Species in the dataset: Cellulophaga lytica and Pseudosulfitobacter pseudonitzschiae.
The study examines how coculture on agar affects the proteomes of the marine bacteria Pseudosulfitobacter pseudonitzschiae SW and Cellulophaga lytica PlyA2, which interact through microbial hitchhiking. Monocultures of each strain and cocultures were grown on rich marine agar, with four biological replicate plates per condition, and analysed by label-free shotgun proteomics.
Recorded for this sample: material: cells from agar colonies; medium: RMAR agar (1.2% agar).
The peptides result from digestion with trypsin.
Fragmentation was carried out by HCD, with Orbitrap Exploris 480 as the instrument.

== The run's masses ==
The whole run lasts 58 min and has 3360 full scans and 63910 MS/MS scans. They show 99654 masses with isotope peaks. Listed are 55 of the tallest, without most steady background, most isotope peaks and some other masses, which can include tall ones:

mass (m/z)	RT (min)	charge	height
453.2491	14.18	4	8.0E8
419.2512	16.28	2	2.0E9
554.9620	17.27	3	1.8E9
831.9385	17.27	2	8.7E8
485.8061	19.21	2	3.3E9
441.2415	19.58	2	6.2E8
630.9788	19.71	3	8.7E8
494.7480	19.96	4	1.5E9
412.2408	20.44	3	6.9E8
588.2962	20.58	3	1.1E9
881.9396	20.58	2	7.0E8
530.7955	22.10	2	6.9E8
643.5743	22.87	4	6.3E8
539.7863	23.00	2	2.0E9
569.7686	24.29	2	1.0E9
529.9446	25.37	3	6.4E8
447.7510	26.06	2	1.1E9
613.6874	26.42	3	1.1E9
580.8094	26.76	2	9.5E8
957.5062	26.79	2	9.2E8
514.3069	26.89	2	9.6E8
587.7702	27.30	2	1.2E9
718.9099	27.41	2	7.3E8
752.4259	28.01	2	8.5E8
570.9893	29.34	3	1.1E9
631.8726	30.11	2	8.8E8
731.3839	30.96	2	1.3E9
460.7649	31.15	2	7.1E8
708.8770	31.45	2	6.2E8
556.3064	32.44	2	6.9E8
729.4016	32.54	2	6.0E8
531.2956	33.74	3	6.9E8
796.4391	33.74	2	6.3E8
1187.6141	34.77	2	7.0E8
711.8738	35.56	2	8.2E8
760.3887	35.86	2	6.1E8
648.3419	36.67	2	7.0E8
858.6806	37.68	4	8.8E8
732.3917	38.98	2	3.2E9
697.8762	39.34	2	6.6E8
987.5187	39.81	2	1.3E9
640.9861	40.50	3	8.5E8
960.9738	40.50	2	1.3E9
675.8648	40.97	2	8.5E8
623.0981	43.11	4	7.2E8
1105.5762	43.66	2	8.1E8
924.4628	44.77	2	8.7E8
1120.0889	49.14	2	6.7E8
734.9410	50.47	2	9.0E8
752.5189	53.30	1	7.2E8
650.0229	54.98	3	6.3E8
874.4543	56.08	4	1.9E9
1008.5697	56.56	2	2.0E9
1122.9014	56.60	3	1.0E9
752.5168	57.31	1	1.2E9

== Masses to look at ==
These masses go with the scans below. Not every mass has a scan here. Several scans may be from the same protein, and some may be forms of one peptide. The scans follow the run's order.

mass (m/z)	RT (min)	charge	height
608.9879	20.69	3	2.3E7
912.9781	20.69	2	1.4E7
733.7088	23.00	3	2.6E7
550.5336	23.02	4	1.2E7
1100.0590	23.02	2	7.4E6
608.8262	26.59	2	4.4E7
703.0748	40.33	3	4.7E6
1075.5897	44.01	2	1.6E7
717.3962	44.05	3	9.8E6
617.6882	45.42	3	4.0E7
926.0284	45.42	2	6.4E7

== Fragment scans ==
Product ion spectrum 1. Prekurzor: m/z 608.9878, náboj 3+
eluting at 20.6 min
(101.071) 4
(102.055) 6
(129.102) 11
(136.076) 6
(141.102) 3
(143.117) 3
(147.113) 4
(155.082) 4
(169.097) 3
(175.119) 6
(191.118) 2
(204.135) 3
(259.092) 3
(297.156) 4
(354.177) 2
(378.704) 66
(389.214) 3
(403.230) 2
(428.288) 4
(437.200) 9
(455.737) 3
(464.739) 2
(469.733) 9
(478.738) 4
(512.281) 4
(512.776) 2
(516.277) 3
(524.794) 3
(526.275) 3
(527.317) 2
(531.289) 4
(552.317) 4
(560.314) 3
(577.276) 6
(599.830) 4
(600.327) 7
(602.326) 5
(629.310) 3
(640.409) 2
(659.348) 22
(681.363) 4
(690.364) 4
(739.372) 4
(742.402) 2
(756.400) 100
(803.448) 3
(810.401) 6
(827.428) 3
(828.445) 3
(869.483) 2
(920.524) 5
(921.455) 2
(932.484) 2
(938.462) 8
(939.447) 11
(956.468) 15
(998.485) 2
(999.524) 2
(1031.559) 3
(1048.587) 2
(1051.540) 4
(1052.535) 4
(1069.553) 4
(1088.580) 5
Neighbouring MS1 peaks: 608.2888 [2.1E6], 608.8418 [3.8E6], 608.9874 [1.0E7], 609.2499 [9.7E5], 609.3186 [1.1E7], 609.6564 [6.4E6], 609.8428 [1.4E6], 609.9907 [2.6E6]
Best hit: QAQKIEEEIPGAQVER
ID confidence: 0.99
Not ruled out: nothing close
From: OmpA/MotB domain protein (Celly_1728, F0RBD0)
Matched peaks: y(7) at 756.400, y(7)(2+) at 378.704, y(6) at 659.348, b(8) at 956.468, b(8)-17 at 939.447, b(8)-18(2+) at 469.733, b(8)-18 at 938.462, immonium E at 102.055, y(1) at 175.119, b(7)-17 at 810.401, y(5) at 602.326, b(8)(2+) at 478.738, int. PG at 155.082, b(9) at 1069.553, b(9)-17 at 1052.535, b(5)-17 at 552.317, y(4) at 531.289, b(9)-18 at 1051.540, b(6)-17 at 681.363, y(7)-17 at 739.372, a(1) at 101.071, int. EE at 259.092, b(7) at 827.428, b(9)-18(2+) at 526.275, y(3) at 403.230, int. PGAQ at 354.177, y(8) at 869.483
Probable second peptide in the scan: KGVEIIGMGQGK [z=2] - y(1) at 147.113, y(2) at 204.135, y(4) at 389.214, b(5) at 527.317, y(6) at 577.276, y(7) at 690.364, y(8) at 803.448, y(9) at 932.484, y(10) at 1031.559, y(11) at 1088.580

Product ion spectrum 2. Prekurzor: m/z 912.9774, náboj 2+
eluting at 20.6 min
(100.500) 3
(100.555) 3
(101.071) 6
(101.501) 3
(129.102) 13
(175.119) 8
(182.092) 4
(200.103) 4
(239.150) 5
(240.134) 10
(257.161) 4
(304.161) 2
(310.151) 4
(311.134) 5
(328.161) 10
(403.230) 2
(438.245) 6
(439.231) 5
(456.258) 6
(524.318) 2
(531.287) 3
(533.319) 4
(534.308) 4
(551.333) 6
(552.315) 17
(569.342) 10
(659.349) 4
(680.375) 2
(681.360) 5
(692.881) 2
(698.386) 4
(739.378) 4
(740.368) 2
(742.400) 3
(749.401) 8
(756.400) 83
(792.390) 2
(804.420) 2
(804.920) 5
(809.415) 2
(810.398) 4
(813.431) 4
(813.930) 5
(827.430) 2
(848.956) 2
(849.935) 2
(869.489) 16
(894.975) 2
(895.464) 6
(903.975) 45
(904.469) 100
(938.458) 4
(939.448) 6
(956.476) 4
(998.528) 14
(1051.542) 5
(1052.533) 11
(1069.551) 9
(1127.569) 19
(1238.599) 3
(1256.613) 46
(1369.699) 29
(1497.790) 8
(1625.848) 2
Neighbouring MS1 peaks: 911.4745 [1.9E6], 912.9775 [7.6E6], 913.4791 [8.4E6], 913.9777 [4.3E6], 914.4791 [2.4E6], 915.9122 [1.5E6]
Same neutral mass as scan 1, at another charge and at about the same time. The peaks in common include scan 1's b(8), b(9), y(1), y(3), y(4), y(6), y(7) and y(8).
Best hit: QAQKIEEEIPGAQVER
ID confidence: 0.99
Not ruled out: nothing close
From: OmpA/MotB domain protein (Celly_1728, F0RBD0)
Matched peaks: precursor-17(2+) at 904.469, y(7) at 756.400, y(11) at 1256.613, precursor-18(2+) at 903.975, y(12) at 1369.699, y(10) at 1127.569, b(5)-17 at 552.315, y(8) at 869.489, y(9) at 998.528, b(9)-17 at 1052.533, b(5) at 569.342, b(3) at 328.161, b(9) at 1069.551, y(1) at 175.119, y(13) at 1497.790, y(13)(2+) at 749.401, b(4)-18 at 438.245, b(8)-17 at 939.448, b(4) at 456.258, a(1) at 101.071, b(5)-18 at 551.333, b(6)-17 at 681.360, b(4)-17 at 439.231, y(14)(2+) iso1 at 813.930, y(14)-17(2+) at 804.920, b(9)-18 at 1051.542, b(3)-17 at 311.134, b(6) at 698.386, b(2) at 200.103, y(14)(2+) at 813.431, b(3)-18 at 310.151, b(8) at 956.476, int. QK at 257.161, b(7)-17 at 810.398, y(7)-17 at 739.378, y(6) at 659.349, b(8)-18 at 938.458, b(2)-18 at 182.092, y(11)-18 at 1238.599, y(4) at 531.287, y(15)(2+) at 848.956, b(7) at 827.430, y(3) at 403.230, y(2) at 304.161, y(14)-18(2+) at 804.420, b(6)-18 at 680.375, b(7)-18 at 809.415, y(14) at 1625.848

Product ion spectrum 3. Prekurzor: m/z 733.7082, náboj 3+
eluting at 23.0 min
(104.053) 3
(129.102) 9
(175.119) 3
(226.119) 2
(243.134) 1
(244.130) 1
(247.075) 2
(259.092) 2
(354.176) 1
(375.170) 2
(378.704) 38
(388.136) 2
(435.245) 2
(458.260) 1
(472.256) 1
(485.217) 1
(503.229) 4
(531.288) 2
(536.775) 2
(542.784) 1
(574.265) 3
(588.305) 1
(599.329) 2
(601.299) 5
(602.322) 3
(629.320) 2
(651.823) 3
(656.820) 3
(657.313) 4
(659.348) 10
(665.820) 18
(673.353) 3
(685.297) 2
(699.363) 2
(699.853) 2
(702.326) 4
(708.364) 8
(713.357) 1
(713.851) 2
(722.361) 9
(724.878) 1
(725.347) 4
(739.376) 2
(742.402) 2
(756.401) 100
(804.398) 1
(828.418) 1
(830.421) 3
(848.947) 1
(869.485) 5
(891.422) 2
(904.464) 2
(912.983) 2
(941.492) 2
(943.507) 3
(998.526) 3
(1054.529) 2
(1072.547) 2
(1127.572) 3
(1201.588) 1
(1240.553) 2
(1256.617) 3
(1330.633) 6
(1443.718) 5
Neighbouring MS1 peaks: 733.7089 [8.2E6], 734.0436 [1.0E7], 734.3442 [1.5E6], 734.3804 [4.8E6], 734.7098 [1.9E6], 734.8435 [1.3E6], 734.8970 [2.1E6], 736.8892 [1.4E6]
Against scan 1, the neutral mass is about 374.16 Da heavier. The peaks in common include scan 1's y(1), y(4), y(5), y(6), y(7), y(7)(2+) and y(8). Shifted by that mass, divided by the ion's charge: scan 1's b(7) to 1201.588 (b(10) here), b(8) to 1330.633 (b(11) here), b(8)(2+) to 665.820 (b(11)(2+) here), b(9) to 1443.718 (b(12) here).
Best hit: MDKQAQKIEEEIPGAQVER
ID confidence: 0.99
Not ruled out: nothing close
From: OmpA/MotB domain protein (Celly_1728, F0RBD0)
Matched peaks: y(7) at 756.401, y(7)(2+) at 378.704, b(11)(2+) at 665.820, y(6) at 659.348, b(12)(2+) at 722.361, b(11) at 1330.633, b(12) at 1443.718, y(8) at 869.485, b(10)(2+) at 601.299, b(6) at 702.326, b(11)-17(2+) at 657.313, b(4) at 503.229, y(9) at 998.526, y(11) at 1256.617, y(10) at 1127.572, b(11)-18(2+) at 656.820, y(5) at 602.322, b(8) at 943.507, immonium M at 104.053, b(7) at 830.421, y(1) at 175.119, b(5) at 574.265, y(7)-17 at 739.376, b(9)-18 at 1054.529, b(9)(2+) at 536.775, int. EE at 259.092, b(3) at 375.170, b(9) at 1072.547, y(16)-17(2+) at 904.464, y(4) at 531.288, int. EEE at 388.136, int. PGA at 226.119, b(6)-17 at 685.297, b(12)-17(2+) at 713.851, b(2) at 247.075, y(16)(2+) at 912.983, y(8)(2+) at 435.245, b(4)-18 at 485.217, int. DK at 244.130, b(10) at 1201.588, int. PGAQ at 354.176, y(15)(2+) at 848.947, b(12)-18(2+) at 713.357, int. IE at 243.134, b(8)(2+) at 472.256

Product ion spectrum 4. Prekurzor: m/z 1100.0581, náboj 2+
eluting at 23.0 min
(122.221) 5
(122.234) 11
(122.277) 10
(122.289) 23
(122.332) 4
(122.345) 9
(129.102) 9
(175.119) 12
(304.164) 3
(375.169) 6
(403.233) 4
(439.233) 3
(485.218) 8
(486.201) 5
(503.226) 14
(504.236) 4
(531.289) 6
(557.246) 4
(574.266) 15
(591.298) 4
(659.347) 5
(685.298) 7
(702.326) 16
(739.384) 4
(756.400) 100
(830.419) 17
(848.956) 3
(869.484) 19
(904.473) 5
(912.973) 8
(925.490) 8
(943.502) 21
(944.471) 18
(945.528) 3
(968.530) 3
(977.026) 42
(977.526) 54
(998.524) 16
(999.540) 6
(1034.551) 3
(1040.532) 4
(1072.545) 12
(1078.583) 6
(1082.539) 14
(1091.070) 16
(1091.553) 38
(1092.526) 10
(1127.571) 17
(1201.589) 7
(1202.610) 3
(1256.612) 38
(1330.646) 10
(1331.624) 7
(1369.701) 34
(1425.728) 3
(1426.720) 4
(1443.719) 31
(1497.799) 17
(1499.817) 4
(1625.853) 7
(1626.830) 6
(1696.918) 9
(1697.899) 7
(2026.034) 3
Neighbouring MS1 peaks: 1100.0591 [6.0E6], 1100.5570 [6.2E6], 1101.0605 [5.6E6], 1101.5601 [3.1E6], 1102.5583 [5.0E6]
Same neutral mass as scan 3, at another charge and at about the same time. The peaks in common include that scan's y(6), y(7), y(8), y(9), y(10), y(11), y(15)(2+) and y(16)(2+).
Best hit: MDKQAQKIEEEIPGAQVER
ID confidence: 0.99
Not ruled out: nothing close
From: OmpA/MotB domain protein (Celly_1728, F0RBD0)
Matched peaks: y(7) at 756.400, y(17)(2+) iso1 at 977.526, y(17)(2+) at 977.026, y(11) at 1256.612, precursor-17(2+) at 1091.553, y(12) at 1369.701, b(12) at 1443.719, b(8) at 943.502, y(8) at 869.484, y(13) at 1497.799, y(10) at 1127.571, b(7) at 830.419, y(9) at 998.524, b(6) at 702.326, b(5) at 574.266, b(4) at 503.226, y(1) at 175.119, b(9) at 1072.545, b(11) at 1330.646, b(8)-18 at 925.490, y(16)(2+) at 912.973, b(4)-18 at 485.218, y(14) at 1625.853, b(10) at 1201.589, b(6)-17 at 685.298, y(4) at 531.289, b(3) at 375.169, y(16)-17(2+) at 904.473, y(6) at 659.347, b(4)-17 at 486.201, y(3) at 403.233, b(5)-17 at 557.246, y(15)(2+) at 848.956, y(2) at 304.164

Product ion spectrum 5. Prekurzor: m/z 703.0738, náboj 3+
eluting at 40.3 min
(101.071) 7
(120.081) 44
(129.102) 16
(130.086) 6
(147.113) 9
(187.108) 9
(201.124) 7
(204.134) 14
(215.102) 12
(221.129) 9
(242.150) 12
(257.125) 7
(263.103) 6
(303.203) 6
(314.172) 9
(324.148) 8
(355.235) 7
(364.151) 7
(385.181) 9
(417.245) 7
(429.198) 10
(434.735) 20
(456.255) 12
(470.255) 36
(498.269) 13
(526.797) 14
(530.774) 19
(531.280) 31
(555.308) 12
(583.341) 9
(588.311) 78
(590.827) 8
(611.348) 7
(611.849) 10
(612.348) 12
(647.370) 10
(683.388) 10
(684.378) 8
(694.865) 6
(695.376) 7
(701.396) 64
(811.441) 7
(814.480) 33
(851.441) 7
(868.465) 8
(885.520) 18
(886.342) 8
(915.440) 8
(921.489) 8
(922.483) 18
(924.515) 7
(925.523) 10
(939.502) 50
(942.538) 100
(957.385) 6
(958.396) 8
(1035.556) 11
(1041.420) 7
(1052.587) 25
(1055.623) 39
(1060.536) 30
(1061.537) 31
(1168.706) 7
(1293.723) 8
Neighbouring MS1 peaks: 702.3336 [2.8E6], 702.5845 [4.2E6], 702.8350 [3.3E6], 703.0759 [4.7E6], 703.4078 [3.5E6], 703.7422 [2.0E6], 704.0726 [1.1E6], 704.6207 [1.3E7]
Best hit: QKGGAIGAAGGAILGAIIGNNVGK
ID confidence: 0.99
Not ruled out: nothing close
From: OmpA/MotB domain protein (Celly_1728, F0RBD0)
Matched peaks: y(10) at 942.538, y(6) at 588.311, y(7) at 701.396, b(12) at 939.502, b(2)-18(2+) at 120.081, y(11) at 1055.623, b(12)(2+) at 470.255, y(8) at 814.480, b(13) at 1052.587, b(11)(2+) at 434.735, y(9) at 885.520, b(12)-17 at 922.483, y(1)-18 at 129.102, y(2) at 204.134, b(13)(2+) at 526.797, int. GAI at 242.150, b(7) at 612.348, b(13)-17 at 1035.556, b(15)(2+) at 611.849, b(8) at 683.388, b(16)(2+) at 647.370, y(2)-17 at 187.108, int. GNNV at 385.181, y(1) at 147.113, b(14)(2+) at 583.341, b(11) at 868.465, b(12)-18 at 921.489, b(16) at 1293.723, int. GAIL at 355.235, y(12) at 1168.706, y(4) at 417.245, b(10) at 811.441, a(1) at 101.071, int. GAAG at 257.125, b(11)-17 at 851.441, y(1)-17 at 130.086, y(3) at 303.203

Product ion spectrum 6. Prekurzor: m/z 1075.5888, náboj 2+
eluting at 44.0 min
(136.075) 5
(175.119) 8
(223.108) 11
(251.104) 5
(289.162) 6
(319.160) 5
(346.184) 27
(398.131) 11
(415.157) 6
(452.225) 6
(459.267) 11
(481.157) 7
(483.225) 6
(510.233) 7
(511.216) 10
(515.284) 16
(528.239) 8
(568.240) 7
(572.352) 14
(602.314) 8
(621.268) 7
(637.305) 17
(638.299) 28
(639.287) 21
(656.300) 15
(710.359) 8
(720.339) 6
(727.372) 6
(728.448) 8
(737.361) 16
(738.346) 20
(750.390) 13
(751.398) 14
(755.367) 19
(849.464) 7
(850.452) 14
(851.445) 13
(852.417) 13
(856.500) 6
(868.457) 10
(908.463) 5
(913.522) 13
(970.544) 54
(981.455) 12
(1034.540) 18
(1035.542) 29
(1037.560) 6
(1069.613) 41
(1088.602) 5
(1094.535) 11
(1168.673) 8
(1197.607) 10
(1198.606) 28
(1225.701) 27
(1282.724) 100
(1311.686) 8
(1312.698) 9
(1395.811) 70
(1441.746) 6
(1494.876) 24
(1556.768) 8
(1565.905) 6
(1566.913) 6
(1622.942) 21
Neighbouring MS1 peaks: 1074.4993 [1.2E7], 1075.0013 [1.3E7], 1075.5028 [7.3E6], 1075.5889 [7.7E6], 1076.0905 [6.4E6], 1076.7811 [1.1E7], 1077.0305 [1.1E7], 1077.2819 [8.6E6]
Best hit: GGNGELGAVIGGVVGGGAGVLIGNR
ID confidence: 0.99
Not ruled out: nothing close
From: OmpA/MotB domain protein (Celly_1728, F0RBD0)
Matched peaks: y(15) at 1282.724, y(16) at 1395.811, y(11) at 970.544, y(12) at 1069.613, y(3) at 346.184, y(14) at 1225.701, y(17) at 1494.876, y(19) at 1622.942, b(9)-17 at 738.346, b(9) at 755.367, b(9)-18 at 737.361, b(8) at 656.300, y(5) at 572.352, y(10) at 913.522, y(4) at 459.267, b(5)-17 at 398.131, b(10) at 868.457, b(6)-17 at 511.216, y(7) at 728.448, y(1) at 175.119, y(13) at 1168.673, b(6) at 528.239, b(7)-17 at 568.240, b(6)-18 at 510.233, y(18) iso1 at 1566.913, y(18) at 1565.905, b(5) at 415.157, y(2) at 289.162, y(9) at 856.500, a(9) at 727.372
Probable second peptide in the scan: SYDDLDELYGQVLGQYNR [z=2] - b(2) at 251.104, y(3) at 452.225, b(4) at 481.157, y(5) at 637.305, y(6) at 750.390, y(7) at 849.464, y(9) at 1034.540, y(10) at 1197.607

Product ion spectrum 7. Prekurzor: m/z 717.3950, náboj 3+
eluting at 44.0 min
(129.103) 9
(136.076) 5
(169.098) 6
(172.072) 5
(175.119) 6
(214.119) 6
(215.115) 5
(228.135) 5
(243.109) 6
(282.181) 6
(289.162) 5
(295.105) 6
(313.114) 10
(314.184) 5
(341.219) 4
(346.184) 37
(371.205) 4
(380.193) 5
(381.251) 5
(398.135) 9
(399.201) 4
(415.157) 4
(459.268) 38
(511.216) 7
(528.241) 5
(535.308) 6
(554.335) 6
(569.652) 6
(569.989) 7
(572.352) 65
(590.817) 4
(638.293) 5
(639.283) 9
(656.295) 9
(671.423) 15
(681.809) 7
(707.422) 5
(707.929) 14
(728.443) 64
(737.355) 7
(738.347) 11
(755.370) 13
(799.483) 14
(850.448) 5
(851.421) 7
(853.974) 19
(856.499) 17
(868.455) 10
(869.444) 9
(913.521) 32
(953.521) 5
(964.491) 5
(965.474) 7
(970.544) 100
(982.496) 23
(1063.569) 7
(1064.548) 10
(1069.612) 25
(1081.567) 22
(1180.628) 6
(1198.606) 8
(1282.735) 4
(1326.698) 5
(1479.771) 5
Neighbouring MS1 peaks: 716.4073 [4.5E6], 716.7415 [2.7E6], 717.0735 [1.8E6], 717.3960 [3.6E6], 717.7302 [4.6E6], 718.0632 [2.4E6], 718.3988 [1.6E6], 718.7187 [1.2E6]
Same neutral mass as scan 6, in a different charge state and at about the same time. The peaks in common include scan 6's y(4), y(5), y(7), y(9), y(10), y(11), y(12) and y(15).
Best hit: GGNGELGAVIGGVVGGGAGVLIGNR
ID confidence: 0.99
Not ruled out: nothing close
From: OmpA/MotB domain protein (Celly_1728, F0RBD0)
Matched peaks: y(11) at 970.544, y(5) at 572.352, y(7) at 728.443, y(4) at 459.268, y(3) at 346.184, y(10) at 913.521, y(12) at 1069.612, b(12) at 982.496, b(13) at 1081.567, y(9) at 856.499, y(6) at 671.423, y(8) at 799.483, b(9) at 755.370, b(9)-17 at 738.347, b(10) at 868.455, b(13)-17 at 1064.548, b(5)-17 at 398.135, b(8) at 656.295, b(10)-17 at 851.421, b(9)-18 at 737.355, b(12)-17 at 965.474, b(6)-17 at 511.216, int. GGGA at 243.109, y(1) at 175.119, b(14) at 1180.628, int. GGV at 214.119, y(12)(2+) at 535.308, b(10)-18 at 850.448, int. GAV at 228.135, b(12)-18 at 964.491, b(8)-18 at 638.293, b(6) at 528.241, int. GN at 172.072, y(2) at 289.162, y(11)-17 at 953.521, b(5) at 415.157, y(15) at 1282.735, int. LGAV at 341.219

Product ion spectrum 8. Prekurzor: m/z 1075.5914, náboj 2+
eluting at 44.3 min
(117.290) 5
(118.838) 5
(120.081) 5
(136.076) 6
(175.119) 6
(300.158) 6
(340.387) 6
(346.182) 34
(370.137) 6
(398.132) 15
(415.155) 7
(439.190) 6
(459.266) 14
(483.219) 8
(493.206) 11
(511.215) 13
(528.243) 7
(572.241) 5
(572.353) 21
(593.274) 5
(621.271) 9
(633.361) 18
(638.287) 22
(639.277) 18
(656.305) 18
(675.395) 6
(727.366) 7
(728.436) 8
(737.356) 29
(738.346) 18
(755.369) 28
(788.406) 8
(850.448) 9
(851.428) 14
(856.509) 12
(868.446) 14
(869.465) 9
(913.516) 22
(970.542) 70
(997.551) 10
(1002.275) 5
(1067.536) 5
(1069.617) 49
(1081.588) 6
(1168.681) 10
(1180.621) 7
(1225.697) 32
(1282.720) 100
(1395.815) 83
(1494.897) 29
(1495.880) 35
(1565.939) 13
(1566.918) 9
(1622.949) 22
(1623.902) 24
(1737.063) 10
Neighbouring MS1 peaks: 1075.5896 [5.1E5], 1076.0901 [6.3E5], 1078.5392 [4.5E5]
Same neutral mass as scan 7, in a different charge state and at about the same time. The peaks in common include that scan's y(4), y(5), y(7), y(9), y(10), y(11), y(12) and y(15).
Best hit: GGNGELGAVIGGVVGGGAGVLIGNR
ID confidence: 0.99
Not ruled out: nothing close
From: OmpA/MotB domain protein (Celly_1728, F0RBD0)
Matched peaks: y(15) at 1282.720, y(16) at 1395.815, y(11) at 970.542, y(12) at 1069.617, y(3) at 346.182, y(14) at 1225.697, y(17) at 1494.897, b(9)-18 at 737.356, b(9) at 755.369, y(10) at 913.516, b(8)-18 at 638.287, y(19) at 1622.949, y(5) at 572.353, b(8)-17 at 639.277, y(15)-17(2+) at 633.361, b(8) at 656.305, b(9)-17 at 738.346, b(5)-17 at 398.132, b(10) at 868.446, b(10)-17 at 851.428, y(4) at 459.266, b(6)-17 at 511.215, y(18) at 1565.939, y(9) at 856.509, y(13) at 1168.681, b(10)-18 at 850.448, y(7) at 728.436, b(5) at 415.155, b(6) at 528.243, b(14) at 1180.621, y(1) at 175.119, int. GEL at 300.158

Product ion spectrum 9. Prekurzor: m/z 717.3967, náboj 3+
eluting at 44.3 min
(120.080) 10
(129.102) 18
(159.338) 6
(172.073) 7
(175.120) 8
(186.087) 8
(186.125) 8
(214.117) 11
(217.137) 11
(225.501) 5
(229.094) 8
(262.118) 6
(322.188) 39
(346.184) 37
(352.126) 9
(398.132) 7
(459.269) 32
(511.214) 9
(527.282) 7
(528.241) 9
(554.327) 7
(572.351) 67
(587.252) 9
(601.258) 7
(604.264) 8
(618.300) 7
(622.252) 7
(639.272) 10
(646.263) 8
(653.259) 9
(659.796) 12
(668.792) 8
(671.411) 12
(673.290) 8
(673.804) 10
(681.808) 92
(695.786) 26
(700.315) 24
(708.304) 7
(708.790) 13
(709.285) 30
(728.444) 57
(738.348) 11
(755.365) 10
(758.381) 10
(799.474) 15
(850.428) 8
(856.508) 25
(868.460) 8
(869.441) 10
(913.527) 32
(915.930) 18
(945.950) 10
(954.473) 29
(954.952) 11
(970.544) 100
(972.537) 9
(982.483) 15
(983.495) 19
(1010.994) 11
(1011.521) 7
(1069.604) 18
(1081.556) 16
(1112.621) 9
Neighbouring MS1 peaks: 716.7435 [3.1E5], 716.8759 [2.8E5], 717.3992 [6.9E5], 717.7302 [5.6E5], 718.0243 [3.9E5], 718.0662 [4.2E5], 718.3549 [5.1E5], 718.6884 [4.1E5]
Same neutral mass as scan 8, at another charge and at about the same time. The peaks in common include that scan's y(3), y(4), y(5), y(7), y(9), y(10), y(11) and y(12).
Best hit: GGNGELGAVIGGVVGGGAGVLIGNR
ID confidence: 0.99
Not ruled out: nothing close
From: OmpA/MotB domain protein (Celly_1728, F0RBD0)
Matched peaks: y(11) at 970.544, y(5) at 572.351, y(7) at 728.444, y(3) at 346.184, y(10) at 913.527, y(4) at 459.269, y(9) at 856.508, b(12) iso1 at 983.495, y(12) at 1069.604, b(13) at 1081.556, b(12) at 982.483, y(8) at 799.474, y(6) at 671.411, b(9)-17 at 738.348, int. GGV at 214.117, b(8)-17 at 639.272, b(9) at 755.365, b(6)-17 at 511.214, b(6) at 528.241, y(1) at 175.120, b(3) at 229.094, b(10)-18 at 850.428, int. GGA at 186.087, b(10) at 868.460, b(5)-17 at 398.132, int. GN at 172.073

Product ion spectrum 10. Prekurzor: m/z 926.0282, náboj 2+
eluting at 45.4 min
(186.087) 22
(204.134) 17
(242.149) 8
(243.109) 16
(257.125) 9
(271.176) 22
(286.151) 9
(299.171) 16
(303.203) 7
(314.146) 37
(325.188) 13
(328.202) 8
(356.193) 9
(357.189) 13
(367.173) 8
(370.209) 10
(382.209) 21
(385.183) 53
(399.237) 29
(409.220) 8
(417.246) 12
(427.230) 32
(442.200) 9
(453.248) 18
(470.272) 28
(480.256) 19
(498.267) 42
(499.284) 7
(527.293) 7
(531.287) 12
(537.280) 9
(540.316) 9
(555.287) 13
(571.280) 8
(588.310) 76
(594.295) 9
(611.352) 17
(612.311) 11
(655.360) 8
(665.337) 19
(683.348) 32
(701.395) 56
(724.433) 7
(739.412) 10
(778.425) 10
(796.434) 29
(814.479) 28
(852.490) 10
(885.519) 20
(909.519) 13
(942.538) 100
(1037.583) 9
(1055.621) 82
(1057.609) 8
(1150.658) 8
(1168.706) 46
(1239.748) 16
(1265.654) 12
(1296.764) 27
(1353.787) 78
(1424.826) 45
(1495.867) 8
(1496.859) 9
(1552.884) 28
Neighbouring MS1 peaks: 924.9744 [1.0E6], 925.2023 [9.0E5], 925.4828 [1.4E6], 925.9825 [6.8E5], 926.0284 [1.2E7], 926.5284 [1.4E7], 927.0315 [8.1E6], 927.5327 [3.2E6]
Relative to scan 5, the neutral mass is about 256.16 Da lighter. The peaks in common include that scan's y(4), y(6), y(7), y(8), y(9), y(10), y(11) and y(12). Shifted by that mass: scan 5's b(7) to 356.193 (b(5) here), b(8) to 427.230 (b(6) here), b(10) to 555.287 (b(8) here), b(11) to 612.311 (b(9) here), b(12) to 683.348 (b(10) here).
Best hit: GGAIGAAGGAILGAIIGNNVGK
ID confidence: 0.99
Not ruled out: nothing close
From: OmpA/MotB domain protein (Celly_1728, F0RBD0)
Matched peaks: y(10) at 942.538, y(11) at 1055.621, y(15) at 1353.787, y(6) at 588.310, y(7) at 701.395, int. GNNV at 385.183, y(12) at 1168.706, y(16) at 1424.826, b(7) at 498.267, b(10) at 683.348, b(6) at 427.230, b(11) at 796.434, y(4)-18 at 399.237, a(7) at 470.272, y(8) at 814.479, y(18) at 1552.884, y(14) at 1296.764, a(4) at 271.176, b(3) at 186.087, y(9) at 885.519, b(7)-18 at 480.256, b(10)-18 at 665.337, y(2) at 204.134, b(4) at 299.171, y(13) at 1239.748, b(8) at 555.287, b(12) at 909.519, y(4) at 417.246, y(5) at 531.287, b(9) at 612.311, b(11)-18 at 778.425, int. GAAG at 257.125, b(8)-18 at 537.280, b(14) at 1037.583, b(9)-18 at 594.295, y(17) iso1 at 1496.859, b(5) at 356.193, y(6)-17 at 571.280, y(17) at 1495.867, b(15) at 1150.658, int. GAI at 242.149, b(6)-18 at 409.220, a(8) at 527.293, y(3) at 303.203

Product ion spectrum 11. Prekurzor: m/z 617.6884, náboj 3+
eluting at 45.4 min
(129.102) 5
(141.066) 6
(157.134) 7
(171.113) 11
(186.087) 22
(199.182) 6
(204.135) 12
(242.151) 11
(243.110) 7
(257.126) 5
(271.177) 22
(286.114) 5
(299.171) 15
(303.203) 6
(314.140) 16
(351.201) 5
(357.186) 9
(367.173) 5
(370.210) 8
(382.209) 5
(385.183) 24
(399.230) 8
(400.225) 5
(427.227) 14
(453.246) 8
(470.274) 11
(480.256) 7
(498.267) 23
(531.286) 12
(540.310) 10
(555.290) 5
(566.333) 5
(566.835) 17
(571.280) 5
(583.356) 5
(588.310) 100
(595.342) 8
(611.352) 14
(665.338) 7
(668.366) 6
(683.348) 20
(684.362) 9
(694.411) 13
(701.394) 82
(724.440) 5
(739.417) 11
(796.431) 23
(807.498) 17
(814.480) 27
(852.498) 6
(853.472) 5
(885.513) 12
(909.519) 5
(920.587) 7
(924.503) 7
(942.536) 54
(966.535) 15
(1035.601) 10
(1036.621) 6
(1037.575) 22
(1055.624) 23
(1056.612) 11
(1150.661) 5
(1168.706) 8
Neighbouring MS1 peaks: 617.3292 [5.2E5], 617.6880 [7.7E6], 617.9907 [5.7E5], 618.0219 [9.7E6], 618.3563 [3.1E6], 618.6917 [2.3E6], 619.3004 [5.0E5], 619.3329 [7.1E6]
The same neutral mass as scan 10, at another charge and at about the same time. The peaks in common include scan 10's y(5), y(6), y(7), y(8), y(9), y(10), y(11) and y(12).
Best hit: GGAIGAAGGAILGAIIGNNVGK
ID confidence: 0.99
Not ruled out: nothing close
From: OmpA/MotB domain protein (Celly_1728, F0RBD0)
Matched peaks: y(6) at 588.310, y(7) at 701.394, y(10) at 942.536, y(8) at 814.480, int. GNNV at 385.183, b(11) at 796.431, y(11) at 1055.624, b(7) at 498.267, a(4) at 271.177, b(14) at 1037.575, b(3) at 186.087, b(10) at 683.348, b(4) at 299.171, b(13) at 966.535, b(6) at 427.227, y(2) at 204.135, y(5) at 531.286, y(9) at 885.513, a(7) at 470.274, int. GAI at 242.151, int. IG at 171.113, y(7)-17 at 684.362, y(12) at 1168.706, y(8)-17(2+) at 399.230, b(10)-18 at 665.338, b(7)-18 at 480.256, y(3) at 303.203, int. GNN at 286.114, b(12) at 909.519, b(15) at 1150.661, int. GAAG at 257.126, y(6)-17 at 571.280, y(7)(2+) at 351.201, y(4)-17 at 400.225, b(8) at 555.290, y(1)-18 at 129.102

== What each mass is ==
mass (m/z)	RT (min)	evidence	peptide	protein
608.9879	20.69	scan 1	QAQKIEEEIPGAQVER	OmpA/MotB domain protein (F0RBD0)
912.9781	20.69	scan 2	QAQKIEEEIPGAQVER	OmpA/MotB domain protein (F0RBD0)
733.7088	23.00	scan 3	MDKQAQKIEEEIPGAQVER	OmpA/MotB domain protein (F0RBD0)
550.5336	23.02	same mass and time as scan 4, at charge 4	MDKQAQKIEEEIPGAQVER	OmpA/MotB domain protein (F0RBD0)
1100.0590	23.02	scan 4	MDKQAQKIEEEIPGAQVER	OmpA/MotB domain protein (F0RBD0)
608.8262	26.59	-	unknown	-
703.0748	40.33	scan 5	QKGGAIGAAGGAILGAIIGNNVGK	OmpA/MotB domain protein (F0RBD0)
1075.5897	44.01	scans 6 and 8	GGNGELGAVIGGVVGGGAGVLIGNR	OmpA/MotB domain protein (F0RBD0)
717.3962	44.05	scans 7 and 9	GGNGELGAVIGGVVGGGAGVLIGNR	OmpA/MotB domain protein (F0RBD0)
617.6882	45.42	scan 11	GGAIGAAGGAILGAIIGNNVGK	OmpA/MotB domain protein (F0RBD0)
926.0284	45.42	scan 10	GGAIGAAGGAILGAIIGNNVGK	OmpA/MotB domain protein (F0RBD0)

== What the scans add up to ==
- Scans 1, 2, 3, 4, 5, 6, 7, 8, 9, 10 and 11: 5 peptides of OmpA/MotB domain protein (Celly_1728, F0RBD0). These scans cover residues 34-101 of its 235 residues.